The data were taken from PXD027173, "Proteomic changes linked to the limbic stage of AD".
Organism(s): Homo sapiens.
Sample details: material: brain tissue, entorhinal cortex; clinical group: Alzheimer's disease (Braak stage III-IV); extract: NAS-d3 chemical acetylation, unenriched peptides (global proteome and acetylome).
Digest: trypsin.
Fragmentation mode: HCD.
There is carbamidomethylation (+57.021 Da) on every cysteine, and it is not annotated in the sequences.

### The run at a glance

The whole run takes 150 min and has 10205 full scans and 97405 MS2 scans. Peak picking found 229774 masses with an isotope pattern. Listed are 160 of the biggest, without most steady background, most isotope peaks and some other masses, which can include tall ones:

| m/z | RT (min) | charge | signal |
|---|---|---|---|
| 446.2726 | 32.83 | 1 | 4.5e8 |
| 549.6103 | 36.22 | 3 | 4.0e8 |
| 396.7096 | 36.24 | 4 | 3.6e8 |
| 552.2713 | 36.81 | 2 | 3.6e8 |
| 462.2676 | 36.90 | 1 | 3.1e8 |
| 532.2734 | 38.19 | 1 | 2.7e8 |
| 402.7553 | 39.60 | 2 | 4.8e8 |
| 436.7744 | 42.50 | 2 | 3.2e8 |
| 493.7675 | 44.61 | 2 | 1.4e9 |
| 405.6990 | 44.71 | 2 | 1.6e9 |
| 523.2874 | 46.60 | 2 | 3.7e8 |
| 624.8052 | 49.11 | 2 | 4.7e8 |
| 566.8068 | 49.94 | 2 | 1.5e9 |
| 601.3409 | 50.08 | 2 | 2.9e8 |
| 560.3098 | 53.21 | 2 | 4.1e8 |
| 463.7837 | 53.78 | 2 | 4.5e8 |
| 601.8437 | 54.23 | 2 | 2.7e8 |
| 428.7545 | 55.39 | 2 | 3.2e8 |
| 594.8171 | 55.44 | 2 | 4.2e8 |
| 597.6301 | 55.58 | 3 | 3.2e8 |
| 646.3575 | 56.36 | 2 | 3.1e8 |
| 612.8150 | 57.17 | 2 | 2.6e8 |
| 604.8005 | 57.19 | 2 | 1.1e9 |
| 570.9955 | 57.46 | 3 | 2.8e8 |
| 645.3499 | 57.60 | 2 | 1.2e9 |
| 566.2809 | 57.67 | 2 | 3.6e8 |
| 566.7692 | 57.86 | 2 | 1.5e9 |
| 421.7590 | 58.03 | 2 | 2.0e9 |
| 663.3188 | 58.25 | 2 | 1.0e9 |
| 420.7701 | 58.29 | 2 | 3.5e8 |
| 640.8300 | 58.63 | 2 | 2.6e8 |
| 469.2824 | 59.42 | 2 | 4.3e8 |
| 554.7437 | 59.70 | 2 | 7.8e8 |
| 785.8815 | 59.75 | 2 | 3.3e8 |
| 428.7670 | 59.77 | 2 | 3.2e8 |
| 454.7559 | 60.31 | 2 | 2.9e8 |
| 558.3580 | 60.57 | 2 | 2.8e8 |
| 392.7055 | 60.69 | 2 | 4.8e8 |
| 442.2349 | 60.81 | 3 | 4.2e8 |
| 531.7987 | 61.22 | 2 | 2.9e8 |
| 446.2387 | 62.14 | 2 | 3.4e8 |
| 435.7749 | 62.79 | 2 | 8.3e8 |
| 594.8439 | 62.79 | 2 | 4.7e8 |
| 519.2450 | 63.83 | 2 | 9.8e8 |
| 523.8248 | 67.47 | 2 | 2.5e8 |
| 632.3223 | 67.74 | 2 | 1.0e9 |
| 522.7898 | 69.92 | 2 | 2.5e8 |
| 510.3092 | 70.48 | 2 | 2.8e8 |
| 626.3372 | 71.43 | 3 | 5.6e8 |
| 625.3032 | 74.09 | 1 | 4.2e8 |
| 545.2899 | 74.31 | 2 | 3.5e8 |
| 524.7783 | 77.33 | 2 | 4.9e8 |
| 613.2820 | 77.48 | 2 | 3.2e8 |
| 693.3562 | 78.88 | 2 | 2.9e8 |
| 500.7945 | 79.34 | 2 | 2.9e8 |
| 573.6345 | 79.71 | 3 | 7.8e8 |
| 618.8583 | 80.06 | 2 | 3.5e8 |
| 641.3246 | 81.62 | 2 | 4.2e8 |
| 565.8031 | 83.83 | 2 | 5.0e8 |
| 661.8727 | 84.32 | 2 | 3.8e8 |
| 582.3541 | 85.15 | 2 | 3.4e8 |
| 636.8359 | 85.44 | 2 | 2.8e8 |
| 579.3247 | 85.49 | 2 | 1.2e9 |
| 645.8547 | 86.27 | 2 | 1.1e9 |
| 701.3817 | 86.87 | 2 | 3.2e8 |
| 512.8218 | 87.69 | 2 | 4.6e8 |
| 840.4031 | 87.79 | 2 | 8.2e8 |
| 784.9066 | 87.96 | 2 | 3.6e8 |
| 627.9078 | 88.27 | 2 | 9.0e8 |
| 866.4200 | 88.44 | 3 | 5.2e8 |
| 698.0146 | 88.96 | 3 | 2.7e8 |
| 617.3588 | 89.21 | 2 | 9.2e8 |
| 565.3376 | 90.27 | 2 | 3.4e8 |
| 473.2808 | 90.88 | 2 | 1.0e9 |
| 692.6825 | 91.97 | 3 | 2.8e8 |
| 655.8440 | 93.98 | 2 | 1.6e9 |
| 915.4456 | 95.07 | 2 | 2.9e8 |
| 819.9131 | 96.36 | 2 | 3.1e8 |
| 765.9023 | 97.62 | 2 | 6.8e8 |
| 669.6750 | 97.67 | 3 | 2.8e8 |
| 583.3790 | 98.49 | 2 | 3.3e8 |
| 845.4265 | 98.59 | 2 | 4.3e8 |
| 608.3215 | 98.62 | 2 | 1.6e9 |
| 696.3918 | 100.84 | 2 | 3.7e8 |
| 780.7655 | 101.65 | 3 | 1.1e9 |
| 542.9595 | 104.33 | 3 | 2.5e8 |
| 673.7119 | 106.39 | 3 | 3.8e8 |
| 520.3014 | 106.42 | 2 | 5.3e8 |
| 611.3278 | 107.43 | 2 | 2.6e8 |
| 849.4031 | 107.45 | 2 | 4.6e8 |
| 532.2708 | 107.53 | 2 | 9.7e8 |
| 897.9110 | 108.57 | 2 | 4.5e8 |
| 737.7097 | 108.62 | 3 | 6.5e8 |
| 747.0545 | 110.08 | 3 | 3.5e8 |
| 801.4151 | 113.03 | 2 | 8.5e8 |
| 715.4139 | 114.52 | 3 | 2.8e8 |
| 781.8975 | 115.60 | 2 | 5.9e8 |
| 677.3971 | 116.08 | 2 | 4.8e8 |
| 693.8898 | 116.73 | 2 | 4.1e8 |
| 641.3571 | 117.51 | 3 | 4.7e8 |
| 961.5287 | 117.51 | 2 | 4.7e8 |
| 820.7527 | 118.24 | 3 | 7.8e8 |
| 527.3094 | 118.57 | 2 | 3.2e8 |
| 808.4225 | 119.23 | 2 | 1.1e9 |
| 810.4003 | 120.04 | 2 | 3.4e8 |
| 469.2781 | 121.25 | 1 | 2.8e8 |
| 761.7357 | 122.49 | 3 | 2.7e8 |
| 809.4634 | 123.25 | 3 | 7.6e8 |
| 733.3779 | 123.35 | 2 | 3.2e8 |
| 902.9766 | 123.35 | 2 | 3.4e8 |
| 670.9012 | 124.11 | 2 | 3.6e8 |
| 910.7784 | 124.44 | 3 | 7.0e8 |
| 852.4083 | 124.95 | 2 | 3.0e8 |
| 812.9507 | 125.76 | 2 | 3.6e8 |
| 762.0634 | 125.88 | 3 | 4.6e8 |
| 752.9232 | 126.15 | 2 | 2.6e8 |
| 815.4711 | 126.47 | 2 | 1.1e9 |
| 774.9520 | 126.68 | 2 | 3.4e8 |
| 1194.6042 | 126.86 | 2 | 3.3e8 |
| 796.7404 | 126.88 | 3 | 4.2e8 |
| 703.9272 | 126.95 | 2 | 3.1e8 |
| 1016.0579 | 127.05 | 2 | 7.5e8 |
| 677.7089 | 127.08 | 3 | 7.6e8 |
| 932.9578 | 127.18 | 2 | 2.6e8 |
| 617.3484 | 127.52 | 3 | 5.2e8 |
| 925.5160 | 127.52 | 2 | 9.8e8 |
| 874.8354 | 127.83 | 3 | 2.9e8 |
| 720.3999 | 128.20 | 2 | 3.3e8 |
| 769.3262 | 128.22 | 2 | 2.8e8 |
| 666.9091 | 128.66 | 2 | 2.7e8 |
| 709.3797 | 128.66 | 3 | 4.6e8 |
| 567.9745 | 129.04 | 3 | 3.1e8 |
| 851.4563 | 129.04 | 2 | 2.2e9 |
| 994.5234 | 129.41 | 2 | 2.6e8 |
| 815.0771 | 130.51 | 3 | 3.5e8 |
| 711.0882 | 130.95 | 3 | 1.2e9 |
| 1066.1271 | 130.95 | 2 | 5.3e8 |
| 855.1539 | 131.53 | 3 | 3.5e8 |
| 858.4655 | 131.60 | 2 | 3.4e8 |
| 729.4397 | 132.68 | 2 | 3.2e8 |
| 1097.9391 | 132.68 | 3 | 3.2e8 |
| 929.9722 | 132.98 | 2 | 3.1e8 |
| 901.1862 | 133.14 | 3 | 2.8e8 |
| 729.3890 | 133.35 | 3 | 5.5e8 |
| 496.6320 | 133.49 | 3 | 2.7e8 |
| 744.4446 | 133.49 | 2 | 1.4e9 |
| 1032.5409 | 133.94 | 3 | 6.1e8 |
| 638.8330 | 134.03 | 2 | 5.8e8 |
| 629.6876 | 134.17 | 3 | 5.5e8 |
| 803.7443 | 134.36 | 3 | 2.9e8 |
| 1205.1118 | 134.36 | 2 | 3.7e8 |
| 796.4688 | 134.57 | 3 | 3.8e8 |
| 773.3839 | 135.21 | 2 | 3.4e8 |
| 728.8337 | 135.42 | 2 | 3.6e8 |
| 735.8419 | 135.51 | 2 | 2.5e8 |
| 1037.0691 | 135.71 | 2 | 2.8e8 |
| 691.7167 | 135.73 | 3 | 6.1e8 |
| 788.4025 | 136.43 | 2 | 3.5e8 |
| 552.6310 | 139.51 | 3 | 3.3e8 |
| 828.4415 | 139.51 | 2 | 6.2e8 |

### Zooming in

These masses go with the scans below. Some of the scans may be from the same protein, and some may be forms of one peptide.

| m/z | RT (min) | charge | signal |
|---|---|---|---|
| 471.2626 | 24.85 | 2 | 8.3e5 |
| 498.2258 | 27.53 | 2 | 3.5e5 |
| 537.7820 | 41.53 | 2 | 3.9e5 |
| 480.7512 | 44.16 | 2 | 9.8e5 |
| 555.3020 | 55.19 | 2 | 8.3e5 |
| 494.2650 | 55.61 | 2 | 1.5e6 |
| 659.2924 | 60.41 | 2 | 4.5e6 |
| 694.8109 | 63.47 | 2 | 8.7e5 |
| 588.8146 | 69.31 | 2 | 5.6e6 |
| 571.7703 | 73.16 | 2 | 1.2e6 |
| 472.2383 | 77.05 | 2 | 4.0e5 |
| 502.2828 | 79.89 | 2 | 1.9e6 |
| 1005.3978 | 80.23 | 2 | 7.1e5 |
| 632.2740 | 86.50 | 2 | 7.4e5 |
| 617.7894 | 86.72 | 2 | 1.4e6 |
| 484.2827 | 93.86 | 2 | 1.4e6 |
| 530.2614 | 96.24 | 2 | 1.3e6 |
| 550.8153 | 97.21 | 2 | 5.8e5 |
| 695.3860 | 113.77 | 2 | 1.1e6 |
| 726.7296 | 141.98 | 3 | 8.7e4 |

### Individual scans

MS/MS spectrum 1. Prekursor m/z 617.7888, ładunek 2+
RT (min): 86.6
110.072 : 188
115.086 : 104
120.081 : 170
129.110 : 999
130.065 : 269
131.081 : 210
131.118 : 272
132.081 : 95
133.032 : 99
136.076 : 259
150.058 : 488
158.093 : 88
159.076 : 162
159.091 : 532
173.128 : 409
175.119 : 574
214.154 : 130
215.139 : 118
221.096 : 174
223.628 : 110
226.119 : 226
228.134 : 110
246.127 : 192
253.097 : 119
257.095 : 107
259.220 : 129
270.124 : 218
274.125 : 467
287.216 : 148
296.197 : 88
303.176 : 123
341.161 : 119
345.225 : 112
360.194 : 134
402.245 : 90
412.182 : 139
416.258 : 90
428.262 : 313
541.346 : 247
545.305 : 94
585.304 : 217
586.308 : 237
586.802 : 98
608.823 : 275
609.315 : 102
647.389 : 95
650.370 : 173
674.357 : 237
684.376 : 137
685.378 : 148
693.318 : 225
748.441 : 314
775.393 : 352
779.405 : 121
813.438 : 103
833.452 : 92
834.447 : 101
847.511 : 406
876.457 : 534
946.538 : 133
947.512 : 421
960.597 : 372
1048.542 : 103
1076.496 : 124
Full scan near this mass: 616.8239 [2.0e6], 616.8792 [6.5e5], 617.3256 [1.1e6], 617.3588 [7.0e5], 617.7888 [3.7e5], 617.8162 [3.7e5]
Putative peptide: SADWTEELGAR - 0.99
Source protein: Formin-2 (FMN2, Q9NZ56)
Assignments:
mz,ion
131.081,a2
158.093,y1-17
159.076,b2
159.091,imm(W)
175.119,y1
303.176,y3
416.258,y4
545.305,y5
775.393,y7
1076.496,y9

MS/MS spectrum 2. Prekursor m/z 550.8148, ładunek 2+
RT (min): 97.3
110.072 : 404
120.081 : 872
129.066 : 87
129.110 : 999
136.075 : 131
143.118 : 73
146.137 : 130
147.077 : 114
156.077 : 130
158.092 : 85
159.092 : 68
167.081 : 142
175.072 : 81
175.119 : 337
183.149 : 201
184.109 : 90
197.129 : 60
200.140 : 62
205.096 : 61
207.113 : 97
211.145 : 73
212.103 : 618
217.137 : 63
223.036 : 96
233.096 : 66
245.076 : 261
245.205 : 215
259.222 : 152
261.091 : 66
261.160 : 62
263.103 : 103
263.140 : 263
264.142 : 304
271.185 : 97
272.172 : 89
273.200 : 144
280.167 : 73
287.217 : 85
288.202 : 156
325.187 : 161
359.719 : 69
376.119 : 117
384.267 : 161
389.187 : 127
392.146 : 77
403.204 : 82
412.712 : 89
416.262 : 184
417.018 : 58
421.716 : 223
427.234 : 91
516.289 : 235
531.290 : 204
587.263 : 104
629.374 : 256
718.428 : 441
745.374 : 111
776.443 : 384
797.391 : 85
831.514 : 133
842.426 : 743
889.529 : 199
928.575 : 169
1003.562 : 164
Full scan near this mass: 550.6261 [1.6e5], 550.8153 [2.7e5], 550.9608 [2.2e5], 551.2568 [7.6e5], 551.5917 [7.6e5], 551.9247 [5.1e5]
Putative peptide: PNIFILNNR - 0.99
Source protein: Mitofusin-2 (MFN2, O95140) (or a close relative)
Assignments:
mz,ion
120.081,imm(F)
158.092,y1-17
175.119,y1
184.109,a2
212.103,b2
325.187,b3
403.204,y3
516.289,y4
629.374,y5
776.443,y6
889.529,y7
1003.562,y8

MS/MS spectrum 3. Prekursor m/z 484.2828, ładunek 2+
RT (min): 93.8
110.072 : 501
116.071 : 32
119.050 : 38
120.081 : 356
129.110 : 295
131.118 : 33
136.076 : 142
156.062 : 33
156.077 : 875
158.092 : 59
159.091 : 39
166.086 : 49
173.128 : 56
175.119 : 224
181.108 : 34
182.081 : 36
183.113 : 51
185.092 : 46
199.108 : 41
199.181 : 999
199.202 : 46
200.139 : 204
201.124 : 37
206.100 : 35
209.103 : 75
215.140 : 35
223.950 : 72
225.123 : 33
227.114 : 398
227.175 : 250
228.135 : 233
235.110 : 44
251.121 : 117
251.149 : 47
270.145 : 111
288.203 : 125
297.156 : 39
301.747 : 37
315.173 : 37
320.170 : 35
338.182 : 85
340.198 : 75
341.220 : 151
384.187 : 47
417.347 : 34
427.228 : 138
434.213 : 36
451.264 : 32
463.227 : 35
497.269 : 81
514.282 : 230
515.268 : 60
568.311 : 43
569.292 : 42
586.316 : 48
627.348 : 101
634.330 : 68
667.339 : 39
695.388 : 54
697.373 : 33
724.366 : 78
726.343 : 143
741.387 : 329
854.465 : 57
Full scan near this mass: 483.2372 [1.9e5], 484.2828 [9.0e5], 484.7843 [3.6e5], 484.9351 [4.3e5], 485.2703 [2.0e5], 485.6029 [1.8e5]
Putative peptide: IINLSSLAH - 0.99
Source protein: Retinol dehydrogenase 13 (RDH13, Q8NBN7)
Assignments:
mz,ion
110.072,imm(H)
156.077,y1
173.128,internal-LS-28
183.113,internal-LS-18
199.181,a2
200.139,internal-IN-28
201.124,internal-LS
209.103,y2-18
227.114,y2
227.175,b2
228.135,internal-IN
340.198,y3
341.220,b3
427.228,y4
627.348,y6
724.366,y7-17
741.387,y7
854.465,y8

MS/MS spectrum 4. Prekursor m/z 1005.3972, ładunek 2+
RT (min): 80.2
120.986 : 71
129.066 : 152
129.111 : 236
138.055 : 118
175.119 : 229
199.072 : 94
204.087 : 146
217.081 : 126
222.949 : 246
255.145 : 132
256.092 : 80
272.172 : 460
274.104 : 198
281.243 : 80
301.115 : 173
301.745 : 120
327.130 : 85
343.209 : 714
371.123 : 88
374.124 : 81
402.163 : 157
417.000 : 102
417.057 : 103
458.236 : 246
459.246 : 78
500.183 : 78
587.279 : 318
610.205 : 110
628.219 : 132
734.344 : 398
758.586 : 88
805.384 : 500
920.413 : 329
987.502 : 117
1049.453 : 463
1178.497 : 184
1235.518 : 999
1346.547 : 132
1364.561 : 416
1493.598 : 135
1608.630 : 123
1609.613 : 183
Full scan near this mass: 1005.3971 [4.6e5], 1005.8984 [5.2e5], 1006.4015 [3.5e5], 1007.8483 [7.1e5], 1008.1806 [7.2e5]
Putative peptide: GAGDTDEEGEEDAFEDAPR - 0.99
Source protein: Formin-2 (FMN2, Q9NZ56)
Assignments:
mz,ion
129.066,b2
175.119,y1
199.072,internal-DT-18
217.081,internal-DT
255.145,y2-17
256.092,internal-GDT-18
272.172,y2
274.104,internal-GDT
301.115,b4
343.209,y3
402.163,b5
458.236,y4
587.279,y5
628.219,b7-18
734.344,y6
805.384,y7
920.413,y8
1049.453,y9
1178.497,y10
1235.518,y11
1346.547,y12-18
1364.561,y12
1493.598,y13
1608.630,y14

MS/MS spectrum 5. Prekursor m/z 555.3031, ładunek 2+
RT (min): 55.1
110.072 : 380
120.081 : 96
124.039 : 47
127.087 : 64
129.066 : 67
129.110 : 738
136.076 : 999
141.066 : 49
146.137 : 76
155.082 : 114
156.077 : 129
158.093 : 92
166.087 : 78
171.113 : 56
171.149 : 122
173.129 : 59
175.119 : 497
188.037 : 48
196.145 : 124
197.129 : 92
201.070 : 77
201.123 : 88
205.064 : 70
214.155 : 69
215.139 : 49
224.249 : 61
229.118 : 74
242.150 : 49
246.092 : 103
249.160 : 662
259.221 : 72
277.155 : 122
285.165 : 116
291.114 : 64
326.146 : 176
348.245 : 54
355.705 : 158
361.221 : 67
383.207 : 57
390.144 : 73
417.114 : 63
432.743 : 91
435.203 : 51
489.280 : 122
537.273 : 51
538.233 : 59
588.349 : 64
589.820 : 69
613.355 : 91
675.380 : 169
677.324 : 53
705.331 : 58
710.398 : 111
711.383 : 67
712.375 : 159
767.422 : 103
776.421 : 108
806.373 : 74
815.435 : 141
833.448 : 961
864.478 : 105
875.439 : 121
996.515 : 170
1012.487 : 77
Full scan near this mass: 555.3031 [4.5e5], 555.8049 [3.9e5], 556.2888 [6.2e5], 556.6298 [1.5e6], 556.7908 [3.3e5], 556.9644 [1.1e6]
Putative peptide: LYGTSVQSVR - 0.99
Source protein: Disks large homolog 2 (DLG2, Q15700) (or a close relative)
Assignments:
mz,ion
136.076,imm(Y)
158.093,y1-17
175.119,y1
249.160,a2
277.155,b2
361.221,y3
489.280,y4
588.349,y5
675.380,y6
776.421,y7
815.435,y8-18
833.448,y8
996.515,y9

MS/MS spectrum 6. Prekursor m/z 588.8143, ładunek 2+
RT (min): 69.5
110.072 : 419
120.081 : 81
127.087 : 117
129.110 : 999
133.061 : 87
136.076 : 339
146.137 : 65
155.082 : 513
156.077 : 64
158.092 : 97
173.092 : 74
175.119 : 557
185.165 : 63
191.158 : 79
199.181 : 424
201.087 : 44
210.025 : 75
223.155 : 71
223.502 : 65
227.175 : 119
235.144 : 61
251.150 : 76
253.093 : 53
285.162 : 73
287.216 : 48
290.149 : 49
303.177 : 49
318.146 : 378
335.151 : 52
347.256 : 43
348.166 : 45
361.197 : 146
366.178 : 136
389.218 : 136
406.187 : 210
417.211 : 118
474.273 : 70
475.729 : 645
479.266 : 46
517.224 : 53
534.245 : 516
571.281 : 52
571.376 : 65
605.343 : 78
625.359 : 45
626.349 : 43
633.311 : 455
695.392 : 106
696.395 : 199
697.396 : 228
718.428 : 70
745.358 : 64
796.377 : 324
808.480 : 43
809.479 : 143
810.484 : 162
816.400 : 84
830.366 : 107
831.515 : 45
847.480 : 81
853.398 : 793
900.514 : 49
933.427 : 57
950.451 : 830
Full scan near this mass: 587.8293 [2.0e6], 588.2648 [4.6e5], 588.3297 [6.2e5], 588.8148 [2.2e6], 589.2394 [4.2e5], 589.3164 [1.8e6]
Putative peptide: ILPGYVQACR - 0.99
Source protein: Claudin-11 (CLDN11, O75508)
Assignments:
mz,ion
127.087,internal-PG-28
136.076,imm(Y)
155.082,internal-PG
158.092,y1-17
175.119,y1
199.181,a2
227.175,b2
318.146,internal-PGY
335.151,y2
406.187,y3
417.211,internal-PGYV
475.729,y8(2+)
517.224,y4-17
534.245,y4
633.311,y5
796.377,y6
853.398,y7
933.427,y8-17
950.451,y8

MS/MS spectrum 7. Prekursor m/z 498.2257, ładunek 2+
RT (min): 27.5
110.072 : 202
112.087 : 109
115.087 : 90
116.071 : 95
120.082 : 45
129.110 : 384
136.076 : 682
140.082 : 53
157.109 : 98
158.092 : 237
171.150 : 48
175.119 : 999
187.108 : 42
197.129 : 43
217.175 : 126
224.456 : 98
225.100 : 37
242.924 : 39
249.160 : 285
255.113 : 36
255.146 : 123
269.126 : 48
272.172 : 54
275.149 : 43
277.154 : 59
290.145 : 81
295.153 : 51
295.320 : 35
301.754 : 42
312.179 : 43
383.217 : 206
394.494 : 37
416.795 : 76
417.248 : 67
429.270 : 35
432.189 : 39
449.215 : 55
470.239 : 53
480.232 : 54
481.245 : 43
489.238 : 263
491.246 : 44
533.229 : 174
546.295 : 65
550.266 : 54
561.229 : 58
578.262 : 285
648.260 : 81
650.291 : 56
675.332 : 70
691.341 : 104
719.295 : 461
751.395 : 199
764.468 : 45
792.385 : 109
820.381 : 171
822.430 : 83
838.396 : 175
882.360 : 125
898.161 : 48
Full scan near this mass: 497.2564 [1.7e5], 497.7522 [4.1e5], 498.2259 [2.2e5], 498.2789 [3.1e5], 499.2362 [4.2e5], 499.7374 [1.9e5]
Putative peptide: LYADNEDR - 0.99
Source protein: Vacuolar protein sorting-associated protein VTA1 homolog (VTA1, Q9NP79)
Assignments:
mz,ion
112.087,imm(R-17)
136.076,imm(Y)
157.109,y1-18
158.092,y1-17
175.119,y1
249.160,a2
277.154,b2
290.145,y2
533.229,y4
648.260,y5
719.295,y6
882.360,y7

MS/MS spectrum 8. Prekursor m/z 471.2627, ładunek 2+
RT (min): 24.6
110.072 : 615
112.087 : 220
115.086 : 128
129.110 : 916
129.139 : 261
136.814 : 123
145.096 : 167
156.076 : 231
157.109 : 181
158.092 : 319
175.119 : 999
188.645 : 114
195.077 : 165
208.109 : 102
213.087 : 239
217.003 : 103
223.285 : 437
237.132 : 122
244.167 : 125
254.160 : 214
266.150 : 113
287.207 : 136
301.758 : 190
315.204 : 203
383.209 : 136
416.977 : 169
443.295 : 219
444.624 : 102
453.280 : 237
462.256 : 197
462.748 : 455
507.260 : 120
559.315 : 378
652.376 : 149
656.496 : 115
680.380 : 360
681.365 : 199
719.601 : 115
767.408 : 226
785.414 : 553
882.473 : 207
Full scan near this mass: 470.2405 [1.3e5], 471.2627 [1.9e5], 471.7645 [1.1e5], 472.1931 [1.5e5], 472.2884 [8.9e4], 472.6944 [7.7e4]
Putative peptide: RPEPSLSR - 0.95
Source protein: Formin-2 (FMN2, Q9NZ56)
Assignments:
mz,ion
112.087,imm(R-17)
157.109,y1-18
158.092,y1-17
175.119,y1
237.132,b2-17
254.160,b2
383.209,b3
462.256,p-18(2+)
462.748,p-17(2+)
559.315,y5
652.376,a6
680.380,b6
767.408,b7
785.414,y7

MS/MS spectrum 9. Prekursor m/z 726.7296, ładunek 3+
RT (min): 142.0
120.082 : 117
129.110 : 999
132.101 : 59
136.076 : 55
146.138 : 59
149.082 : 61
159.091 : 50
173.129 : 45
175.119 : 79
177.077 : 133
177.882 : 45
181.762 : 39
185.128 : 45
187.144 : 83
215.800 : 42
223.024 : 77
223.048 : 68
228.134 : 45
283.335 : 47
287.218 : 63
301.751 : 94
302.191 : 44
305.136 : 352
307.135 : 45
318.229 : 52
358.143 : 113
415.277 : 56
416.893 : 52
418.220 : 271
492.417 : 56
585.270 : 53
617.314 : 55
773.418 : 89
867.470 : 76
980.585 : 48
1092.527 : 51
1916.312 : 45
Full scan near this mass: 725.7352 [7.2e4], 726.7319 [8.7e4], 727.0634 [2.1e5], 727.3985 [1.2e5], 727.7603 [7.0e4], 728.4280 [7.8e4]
Putative peptide: no peptide assigned

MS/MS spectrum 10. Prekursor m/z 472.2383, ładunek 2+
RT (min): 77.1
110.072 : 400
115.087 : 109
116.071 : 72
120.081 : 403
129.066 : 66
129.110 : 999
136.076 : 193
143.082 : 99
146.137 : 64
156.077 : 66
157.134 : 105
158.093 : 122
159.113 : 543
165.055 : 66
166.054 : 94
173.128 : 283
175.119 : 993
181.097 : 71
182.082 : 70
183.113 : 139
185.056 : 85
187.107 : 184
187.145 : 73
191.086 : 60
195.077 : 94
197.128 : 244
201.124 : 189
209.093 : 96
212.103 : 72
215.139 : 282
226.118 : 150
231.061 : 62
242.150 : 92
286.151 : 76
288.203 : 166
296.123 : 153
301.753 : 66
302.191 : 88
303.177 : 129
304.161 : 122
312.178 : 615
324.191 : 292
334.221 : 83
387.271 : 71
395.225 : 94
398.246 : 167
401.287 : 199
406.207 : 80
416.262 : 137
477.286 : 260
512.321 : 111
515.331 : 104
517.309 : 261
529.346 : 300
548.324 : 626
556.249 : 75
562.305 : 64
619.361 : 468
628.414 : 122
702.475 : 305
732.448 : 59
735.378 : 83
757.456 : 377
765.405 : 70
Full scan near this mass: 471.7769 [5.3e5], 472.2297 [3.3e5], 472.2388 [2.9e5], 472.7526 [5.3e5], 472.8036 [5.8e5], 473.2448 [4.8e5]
Putative peptide: (-17.03)-QPSMTLQR - 0.99
Source protein: Disks large homolog 2 (DLG2, Q15700)
Assignments:
mz,ion
158.093,y1-17
175.119,y1
181.097,a2
209.093,b2
286.151,y2-17
296.123,b3
303.177,y2
416.262,y3
517.309,y4
735.378,y6

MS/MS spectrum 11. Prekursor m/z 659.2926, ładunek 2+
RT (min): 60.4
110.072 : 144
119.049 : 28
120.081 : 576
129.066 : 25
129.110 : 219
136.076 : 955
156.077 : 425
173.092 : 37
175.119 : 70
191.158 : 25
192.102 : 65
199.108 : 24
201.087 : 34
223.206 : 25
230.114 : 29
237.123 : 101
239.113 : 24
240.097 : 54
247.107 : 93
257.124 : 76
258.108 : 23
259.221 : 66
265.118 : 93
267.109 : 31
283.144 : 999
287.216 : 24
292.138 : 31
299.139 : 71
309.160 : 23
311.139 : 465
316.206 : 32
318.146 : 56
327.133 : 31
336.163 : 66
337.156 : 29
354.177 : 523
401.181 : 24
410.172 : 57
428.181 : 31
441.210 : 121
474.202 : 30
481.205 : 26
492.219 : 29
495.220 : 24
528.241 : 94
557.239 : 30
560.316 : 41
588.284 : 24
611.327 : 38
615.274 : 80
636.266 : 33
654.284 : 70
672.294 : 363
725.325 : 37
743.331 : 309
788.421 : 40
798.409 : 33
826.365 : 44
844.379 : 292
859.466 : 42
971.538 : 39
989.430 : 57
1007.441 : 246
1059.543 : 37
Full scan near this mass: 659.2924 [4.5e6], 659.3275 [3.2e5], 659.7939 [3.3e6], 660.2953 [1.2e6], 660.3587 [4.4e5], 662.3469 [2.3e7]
Putative peptide: FYYTAGSSSPTH - 0.99
Source protein: Claudin-11 (CLDN11, O75508)
Assignments:
mz,ion
110.072,imm(H)
120.081,imm(F)
129.066,internal-AG
136.076,imm(Y)
156.077,y1
173.092,internal-TA
199.108,internal-PT
230.114,internal-TAG
237.123,internal-YT-28
239.113,y2-18
247.107,internal-YT-18
257.124,y2
265.118,internal-YT
283.144,a2
299.139,y6-18(2+)
311.139,b2
327.133,internal-YY
336.163,y3-18
354.177,y3
410.172,internal-YYT-18
428.181,internal-YYT
441.210,y4
474.202,b3
495.220,y10-18(2+)
528.241,y5
557.239,b4-18
615.274,y6
654.284,y7-18
672.294,y7
725.325,y8-18
743.331,y8
826.365,y9-18
844.379,y9
989.430,y10-18
1007.441,y10

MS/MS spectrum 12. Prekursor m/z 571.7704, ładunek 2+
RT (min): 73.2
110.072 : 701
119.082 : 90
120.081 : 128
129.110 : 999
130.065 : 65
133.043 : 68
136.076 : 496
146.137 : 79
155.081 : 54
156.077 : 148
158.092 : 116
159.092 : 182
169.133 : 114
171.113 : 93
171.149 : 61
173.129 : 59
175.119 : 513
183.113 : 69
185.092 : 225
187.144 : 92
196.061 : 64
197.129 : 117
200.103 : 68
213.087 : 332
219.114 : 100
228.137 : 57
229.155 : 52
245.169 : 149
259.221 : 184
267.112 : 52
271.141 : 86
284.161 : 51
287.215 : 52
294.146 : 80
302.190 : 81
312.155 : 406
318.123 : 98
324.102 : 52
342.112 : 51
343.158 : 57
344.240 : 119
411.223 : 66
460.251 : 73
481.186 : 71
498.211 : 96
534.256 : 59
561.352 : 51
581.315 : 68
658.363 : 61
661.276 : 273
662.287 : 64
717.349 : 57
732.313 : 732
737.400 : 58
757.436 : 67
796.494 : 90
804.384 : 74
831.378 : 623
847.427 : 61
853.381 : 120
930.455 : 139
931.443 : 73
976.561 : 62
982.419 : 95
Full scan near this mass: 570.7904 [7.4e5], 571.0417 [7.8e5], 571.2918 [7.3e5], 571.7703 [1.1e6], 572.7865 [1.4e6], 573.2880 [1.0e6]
Putative peptide: DPVVAYYCR - 0.99
Source protein: Vacuolar protein sorting-associated protein VTA1 homolog (VTA1, Q9NP79)
Assignments:
mz,ion
133.043,imm(C(cam))
136.076,imm(Y)
158.092,y1-17
169.133,internal-PV-28
171.113,internal-VA
175.119,y1
185.092,a2
197.129,internal-PV
213.087,b2
284.161,a3
294.146,b3-18
312.155,b3
318.123,y2-17
324.102,internal-YC
411.223,b4
481.186,y3-17
498.211,y3
661.276,y4
732.313,y5
831.378,y6
930.455,y7

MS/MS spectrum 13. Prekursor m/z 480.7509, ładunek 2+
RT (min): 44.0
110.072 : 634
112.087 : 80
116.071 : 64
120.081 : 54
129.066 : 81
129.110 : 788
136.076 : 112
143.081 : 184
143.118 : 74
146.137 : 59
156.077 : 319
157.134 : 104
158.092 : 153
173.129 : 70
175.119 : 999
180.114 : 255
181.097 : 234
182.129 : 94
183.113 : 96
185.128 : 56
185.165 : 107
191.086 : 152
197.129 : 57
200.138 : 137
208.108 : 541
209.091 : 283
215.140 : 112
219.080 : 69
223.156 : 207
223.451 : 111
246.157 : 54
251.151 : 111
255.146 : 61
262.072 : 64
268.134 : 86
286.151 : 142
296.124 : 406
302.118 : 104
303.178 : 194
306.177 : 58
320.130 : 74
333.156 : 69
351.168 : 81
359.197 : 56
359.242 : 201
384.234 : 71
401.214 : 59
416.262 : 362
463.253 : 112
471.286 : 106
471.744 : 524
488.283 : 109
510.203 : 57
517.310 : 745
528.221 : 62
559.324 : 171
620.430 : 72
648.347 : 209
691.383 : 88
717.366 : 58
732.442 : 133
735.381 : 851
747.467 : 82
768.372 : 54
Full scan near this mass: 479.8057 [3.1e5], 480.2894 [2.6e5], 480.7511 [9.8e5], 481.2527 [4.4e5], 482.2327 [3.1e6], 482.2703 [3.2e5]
Against scan 10, this peptide measures about 17.03 Da heavier. Shared peaks include that scan's y1, y2, y3, y4 and y6.
Putative peptide: QPSMTLQR - 0.99
Source protein: Disks large homolog 2 (DLG2, Q15700)
Assignments:
mz,ion
112.087,imm(R-17)
158.092,y1-17
175.119,y1
191.086,internal-SM-28
197.129,internal-TL-18
208.108,b2-18
209.091,b2-17
215.140,internal-TL
219.080,internal-SM
286.151,y2-17
296.124,b3-17
302.118,internal-SMT-18
303.178,y2
320.130,internal-SMT
416.262,y3
471.744,p-18(2+)
517.310,y4
648.347,y5
717.366,y6-18
735.381,y6
768.372,b7-18

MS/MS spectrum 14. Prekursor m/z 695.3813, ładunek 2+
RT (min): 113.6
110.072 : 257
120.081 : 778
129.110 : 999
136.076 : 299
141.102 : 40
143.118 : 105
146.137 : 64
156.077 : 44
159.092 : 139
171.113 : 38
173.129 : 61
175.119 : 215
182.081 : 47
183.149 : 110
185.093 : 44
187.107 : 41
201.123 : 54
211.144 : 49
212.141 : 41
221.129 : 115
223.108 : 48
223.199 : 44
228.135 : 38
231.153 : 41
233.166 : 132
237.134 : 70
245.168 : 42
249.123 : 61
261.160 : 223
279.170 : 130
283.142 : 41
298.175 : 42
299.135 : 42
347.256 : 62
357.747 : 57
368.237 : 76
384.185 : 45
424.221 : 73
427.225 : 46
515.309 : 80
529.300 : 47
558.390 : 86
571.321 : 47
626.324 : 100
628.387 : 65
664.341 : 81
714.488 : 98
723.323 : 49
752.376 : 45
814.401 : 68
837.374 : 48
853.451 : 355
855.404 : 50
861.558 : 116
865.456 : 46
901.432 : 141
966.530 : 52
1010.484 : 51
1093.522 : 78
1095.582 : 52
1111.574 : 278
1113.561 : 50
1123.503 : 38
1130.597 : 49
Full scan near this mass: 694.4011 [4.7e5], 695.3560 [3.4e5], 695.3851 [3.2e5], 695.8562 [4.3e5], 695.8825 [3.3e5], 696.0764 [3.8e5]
Putative peptide: LFYLPGQPEGIR - 0.70
Source protein: Isoform 2 of CD166 antigen (ALCAM, Q13740-2) (or a close relative), if the peptide is right
Assignments:
mz,ion
120.081,imm(F)
136.076,imm(Y)
175.119,y1
233.166,a2
261.160,b2
283.142,internal-PGQ
424.221,b3
427.225,y8(2+)
571.321,y5
853.451,y8
966.530,y9
1111.574,y10-18

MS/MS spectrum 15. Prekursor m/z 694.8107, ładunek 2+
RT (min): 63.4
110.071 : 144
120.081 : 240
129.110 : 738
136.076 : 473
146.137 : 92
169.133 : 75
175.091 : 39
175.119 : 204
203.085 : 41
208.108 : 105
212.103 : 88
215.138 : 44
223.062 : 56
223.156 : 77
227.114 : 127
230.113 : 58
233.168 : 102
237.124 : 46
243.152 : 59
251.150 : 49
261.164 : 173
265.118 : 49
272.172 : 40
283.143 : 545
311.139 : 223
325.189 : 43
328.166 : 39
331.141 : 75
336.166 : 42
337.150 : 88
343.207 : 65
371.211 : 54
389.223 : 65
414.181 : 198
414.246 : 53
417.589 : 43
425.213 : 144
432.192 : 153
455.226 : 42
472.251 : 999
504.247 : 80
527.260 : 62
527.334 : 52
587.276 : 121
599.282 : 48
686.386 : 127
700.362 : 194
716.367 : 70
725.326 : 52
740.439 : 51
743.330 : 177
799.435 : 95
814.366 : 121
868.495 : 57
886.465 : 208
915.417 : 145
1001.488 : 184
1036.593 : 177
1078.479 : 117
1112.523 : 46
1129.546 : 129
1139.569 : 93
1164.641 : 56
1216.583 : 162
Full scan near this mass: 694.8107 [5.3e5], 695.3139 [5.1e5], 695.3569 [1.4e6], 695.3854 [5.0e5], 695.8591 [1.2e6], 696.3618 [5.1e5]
Against scan 11, the neutral mass is about 71.04 Da heavier. Recurring here: scan 11's b2. Moved by the same mass: scan 11's y1 to 227.114 (y2 here), y2 to 328.166 (y3 here), y3 to 425.213 (y4 here), y5 to 599.282 (y6 here), y7 to 743.330 (y8 here).
Putative peptide: FYYTAGSSSPTHA - 0.99
Source protein: Claudin-11 (CLDN11, O75508)
Assignments:
mz,ion
110.071,imm(H)
120.081,imm(F)
136.076,imm(Y)
212.103,internal-TAG-18
227.114,y2
230.113,internal-TAG
283.143,a2
311.139,b2
328.166,y3
336.166,internal-PTH
425.213,y4
599.282,y6
725.326,y8-18
743.330,y8
814.366,y9
915.417,y10
1078.479,y11

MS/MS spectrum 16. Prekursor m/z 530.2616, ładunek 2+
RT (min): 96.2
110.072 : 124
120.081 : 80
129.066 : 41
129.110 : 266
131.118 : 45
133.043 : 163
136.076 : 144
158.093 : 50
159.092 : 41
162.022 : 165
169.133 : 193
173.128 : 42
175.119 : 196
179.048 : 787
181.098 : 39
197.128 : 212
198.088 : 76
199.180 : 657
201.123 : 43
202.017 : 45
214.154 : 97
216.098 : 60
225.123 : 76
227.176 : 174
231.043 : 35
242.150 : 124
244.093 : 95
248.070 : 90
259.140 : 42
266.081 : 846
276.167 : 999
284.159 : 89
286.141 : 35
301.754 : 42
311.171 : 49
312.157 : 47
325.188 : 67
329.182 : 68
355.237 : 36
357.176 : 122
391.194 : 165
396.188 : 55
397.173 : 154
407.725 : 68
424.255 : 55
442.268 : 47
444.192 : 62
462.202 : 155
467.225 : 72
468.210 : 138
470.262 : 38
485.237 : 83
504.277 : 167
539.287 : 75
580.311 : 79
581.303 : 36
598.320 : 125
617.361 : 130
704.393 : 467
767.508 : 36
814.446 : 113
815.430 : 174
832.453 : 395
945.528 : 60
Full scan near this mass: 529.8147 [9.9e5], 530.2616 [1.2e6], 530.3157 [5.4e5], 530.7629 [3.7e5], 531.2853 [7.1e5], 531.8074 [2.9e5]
Putative peptide: QIGDALPVSC - 0.99
Source protein: Isoform 2 of CD166 antigen (ALCAM, Q13740-2) (or a close relative)
Assignments:
mz,ion
133.043,imm(C(cam))
179.048,y1
214.154,a2
225.123,b2-17
242.150,b2
244.093,internal-GDA
248.070,y2-18
266.081,y2
284.159,internal-PVS
286.141,internal-IGD
357.176,internal-IGDA
396.188,b4-18
397.173,b4-17
444.192,y4-18
462.202,y4
467.225,b5-18
468.210,b5-17
485.237,b5
580.311,b6-18
598.320,b6

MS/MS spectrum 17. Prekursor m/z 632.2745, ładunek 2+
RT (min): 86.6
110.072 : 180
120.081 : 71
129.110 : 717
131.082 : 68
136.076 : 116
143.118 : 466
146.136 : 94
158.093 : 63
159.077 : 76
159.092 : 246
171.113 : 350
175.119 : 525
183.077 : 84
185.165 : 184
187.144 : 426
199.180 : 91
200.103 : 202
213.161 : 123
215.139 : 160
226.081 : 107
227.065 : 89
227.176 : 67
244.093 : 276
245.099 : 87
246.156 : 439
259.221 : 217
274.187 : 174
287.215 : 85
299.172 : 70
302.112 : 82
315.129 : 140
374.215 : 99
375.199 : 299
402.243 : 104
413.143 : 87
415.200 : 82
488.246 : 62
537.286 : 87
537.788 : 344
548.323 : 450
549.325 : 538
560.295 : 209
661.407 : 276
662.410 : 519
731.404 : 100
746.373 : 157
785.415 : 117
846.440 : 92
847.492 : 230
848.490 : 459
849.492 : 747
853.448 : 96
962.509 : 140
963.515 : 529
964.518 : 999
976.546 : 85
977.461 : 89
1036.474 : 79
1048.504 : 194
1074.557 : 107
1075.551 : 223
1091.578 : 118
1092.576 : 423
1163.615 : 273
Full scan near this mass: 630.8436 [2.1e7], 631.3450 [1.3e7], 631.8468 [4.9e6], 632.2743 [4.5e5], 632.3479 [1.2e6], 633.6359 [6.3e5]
Putative peptide: ASDDEWWQAR - 0.90
Source protein: Disks large homolog 2 (DLG2, Q15700) (or a close relative)
Assignments:
mz,ion
131.082,a2
158.093,y1-17
159.077,b2
159.092,imm(W)
175.119,y1
246.156,y2
374.215,y3
560.295,y4
746.373,y5

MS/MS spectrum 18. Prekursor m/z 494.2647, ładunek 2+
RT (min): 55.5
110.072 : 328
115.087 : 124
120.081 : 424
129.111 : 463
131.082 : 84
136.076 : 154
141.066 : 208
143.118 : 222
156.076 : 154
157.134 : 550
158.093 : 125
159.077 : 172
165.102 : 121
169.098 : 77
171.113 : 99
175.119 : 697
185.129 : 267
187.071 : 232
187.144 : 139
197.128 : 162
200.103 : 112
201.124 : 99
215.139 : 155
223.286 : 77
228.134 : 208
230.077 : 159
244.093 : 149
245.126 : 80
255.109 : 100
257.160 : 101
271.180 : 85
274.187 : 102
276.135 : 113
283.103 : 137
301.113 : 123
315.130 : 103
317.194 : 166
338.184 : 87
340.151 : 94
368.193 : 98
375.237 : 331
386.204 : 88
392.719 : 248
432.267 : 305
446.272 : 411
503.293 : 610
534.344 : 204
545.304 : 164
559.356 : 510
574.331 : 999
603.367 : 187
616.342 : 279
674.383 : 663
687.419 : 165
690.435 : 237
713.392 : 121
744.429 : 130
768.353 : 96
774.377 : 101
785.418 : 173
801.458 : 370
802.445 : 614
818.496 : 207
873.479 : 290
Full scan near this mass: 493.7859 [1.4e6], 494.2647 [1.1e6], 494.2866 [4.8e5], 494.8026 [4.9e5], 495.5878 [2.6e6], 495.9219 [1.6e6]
Putative peptide: ADGGLAAGLSR - 0.99
Source protein: Formin-2 (FMN2, Q9NZ56)
Assignments:
mz,ion
158.093,y1-17
159.077,a2
175.119,y1
187.071,b2
200.103,internal-AAG
228.134,internal-GGL
230.077,internal-DGG
244.093,b3
245.126,y2-17
283.103,b4-18
301.113,b4
375.237,y3
392.719,y9-17(2+)
503.293,y5
574.331,y6
687.419,y7
744.429,y8
801.458,y9
Apparently also in the isolation window: SLHTEEAPALDAAR/3 at m/z 494.25, with b2 201.124, y3 317.194, b3 338.184, y5 545.304, y6 616.342, y7 713.392, b7 768.353

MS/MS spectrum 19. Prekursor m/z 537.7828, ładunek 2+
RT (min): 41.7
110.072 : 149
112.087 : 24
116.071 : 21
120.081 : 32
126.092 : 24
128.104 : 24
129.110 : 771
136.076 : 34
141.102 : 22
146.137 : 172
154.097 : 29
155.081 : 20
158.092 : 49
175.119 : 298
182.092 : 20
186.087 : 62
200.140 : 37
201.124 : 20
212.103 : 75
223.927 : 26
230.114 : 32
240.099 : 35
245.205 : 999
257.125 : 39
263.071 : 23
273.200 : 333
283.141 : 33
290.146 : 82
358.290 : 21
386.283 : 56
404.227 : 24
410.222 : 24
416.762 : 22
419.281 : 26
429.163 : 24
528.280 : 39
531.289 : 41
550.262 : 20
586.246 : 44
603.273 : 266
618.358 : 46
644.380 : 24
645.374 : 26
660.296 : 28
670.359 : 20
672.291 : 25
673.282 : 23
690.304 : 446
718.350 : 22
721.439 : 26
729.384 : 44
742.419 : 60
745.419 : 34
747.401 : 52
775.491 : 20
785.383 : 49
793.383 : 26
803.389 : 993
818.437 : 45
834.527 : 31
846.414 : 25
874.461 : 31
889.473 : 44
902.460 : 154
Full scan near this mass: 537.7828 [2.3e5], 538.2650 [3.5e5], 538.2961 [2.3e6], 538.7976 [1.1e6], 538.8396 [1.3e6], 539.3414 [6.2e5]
Putative peptide: ANAAETISAAR - 0.90
Source protein: Gamma-aminobutyric acid receptor subunit alpha-4 (GABRA4, P48169)
Assignments:
mz,ion
112.087,imm(R-17)
158.092,a2
175.119,y1
186.087,b2
240.099,b3-17
257.125,b3
404.227,y4
618.358,y6
729.384,y7-18
747.401,y7
818.437,y8
889.473,y9

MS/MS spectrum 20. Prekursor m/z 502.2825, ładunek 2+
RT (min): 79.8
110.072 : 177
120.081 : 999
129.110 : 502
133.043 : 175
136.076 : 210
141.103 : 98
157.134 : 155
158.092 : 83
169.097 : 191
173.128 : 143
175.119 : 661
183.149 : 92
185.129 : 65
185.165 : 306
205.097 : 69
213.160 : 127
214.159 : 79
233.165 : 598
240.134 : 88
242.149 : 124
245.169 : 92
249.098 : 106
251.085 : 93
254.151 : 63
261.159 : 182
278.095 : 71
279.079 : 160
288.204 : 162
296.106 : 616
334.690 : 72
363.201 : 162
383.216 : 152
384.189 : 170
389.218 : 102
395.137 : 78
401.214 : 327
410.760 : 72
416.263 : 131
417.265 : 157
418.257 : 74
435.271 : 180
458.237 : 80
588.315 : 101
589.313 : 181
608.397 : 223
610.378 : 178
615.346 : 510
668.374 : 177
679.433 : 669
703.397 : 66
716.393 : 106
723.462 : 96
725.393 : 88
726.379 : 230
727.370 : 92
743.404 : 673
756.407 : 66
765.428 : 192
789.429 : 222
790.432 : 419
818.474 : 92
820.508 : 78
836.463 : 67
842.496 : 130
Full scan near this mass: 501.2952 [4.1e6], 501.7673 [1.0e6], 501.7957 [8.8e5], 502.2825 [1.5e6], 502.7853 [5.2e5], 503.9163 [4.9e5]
Putative peptide: FLQLTPER - 0.95
Source protein: Copper chaperone for superoxide dismutase (CCS, O14618)
Assignments:
mz,ion
120.081,imm(F)
158.092,y1-17
175.119,y1
233.165,a2
261.159,b2
363.201,y6-18(2+)
384.189,y3-17
389.218,b3
401.214,y3
615.346,y5
725.393,y6-18
726.379,y6-17
743.404,y6

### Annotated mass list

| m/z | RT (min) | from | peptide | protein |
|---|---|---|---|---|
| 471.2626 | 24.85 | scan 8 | RPEPSLSR | FMN2 |
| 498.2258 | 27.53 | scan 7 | LYADNEDR | VTA1 |
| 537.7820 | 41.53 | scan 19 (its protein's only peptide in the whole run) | ANAAETISAAR | GABRA4 (rests on one peptide) |
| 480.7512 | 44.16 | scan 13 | QPSMTLQR | DLG2 |
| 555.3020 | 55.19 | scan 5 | LYGTSVQSVR | DLG2 (or a close relative) |
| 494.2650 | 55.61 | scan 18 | ADGGLAAGLSR | FMN2 |
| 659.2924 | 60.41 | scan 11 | FYYTAGSSSPTH | CLDN11 |
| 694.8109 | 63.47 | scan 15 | FYYTAGSSSPTHA | CLDN11 |
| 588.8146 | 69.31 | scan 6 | ILPGYVQACR | CLDN11 |
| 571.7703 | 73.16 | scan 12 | DPVVAYYCR | VTA1 |
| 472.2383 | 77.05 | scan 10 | (-17.03)-QPSMTLQR | DLG2 |
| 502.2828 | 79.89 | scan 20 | FLQLTPER | CCS |
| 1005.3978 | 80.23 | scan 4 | GAGDTDEEGEEDAFEDAPR | FMN2 |
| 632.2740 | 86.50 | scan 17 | ASDDEWWQAR | DLG2 (or a close relative) |
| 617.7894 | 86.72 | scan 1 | SADWTEELGAR | FMN2 |
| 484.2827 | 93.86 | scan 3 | IINLSSLAH | RDH13 |
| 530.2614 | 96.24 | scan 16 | QIGDALPVSC | ALCAM (or a close relative) |
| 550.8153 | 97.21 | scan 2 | PNIFILNNR | MFN2 (or a close relative) |
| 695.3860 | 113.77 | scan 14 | LFYLPGQPEGIR (uncertain) | ALCAM (or a close relative), if the peptide is right |
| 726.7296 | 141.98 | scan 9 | unknown | - |

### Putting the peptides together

- Scans 1, 4, 8 and 18: 4 peptides of Formin-2 (FMN2, Q9NZ56). These scans cover residues 341-359, 446-453 and 471-492 of its 1722 residues.
- Scans 5, 10, 13 and 17: 3 peptides of Disks large homolog 2 (DLG2, Q15700). These scans cover residues 404-411, 573-582 and 754-763 of its 870 residues. 2 of the peptides could also come from a close relative.
- Scans 6, 11 and 15: 3 peptides of Claudin-11 (CLDN11, O75508). These scans cover residues 73-82 and 190-202 of its 207 residues.
- Scans 7 and 12: 2 peptides of Vacuolar protein sorting-associated protein VTA1 homolog (VTA1, Q9NP79). These scans cover residues 31-39 and 99-106 of its 307 residues.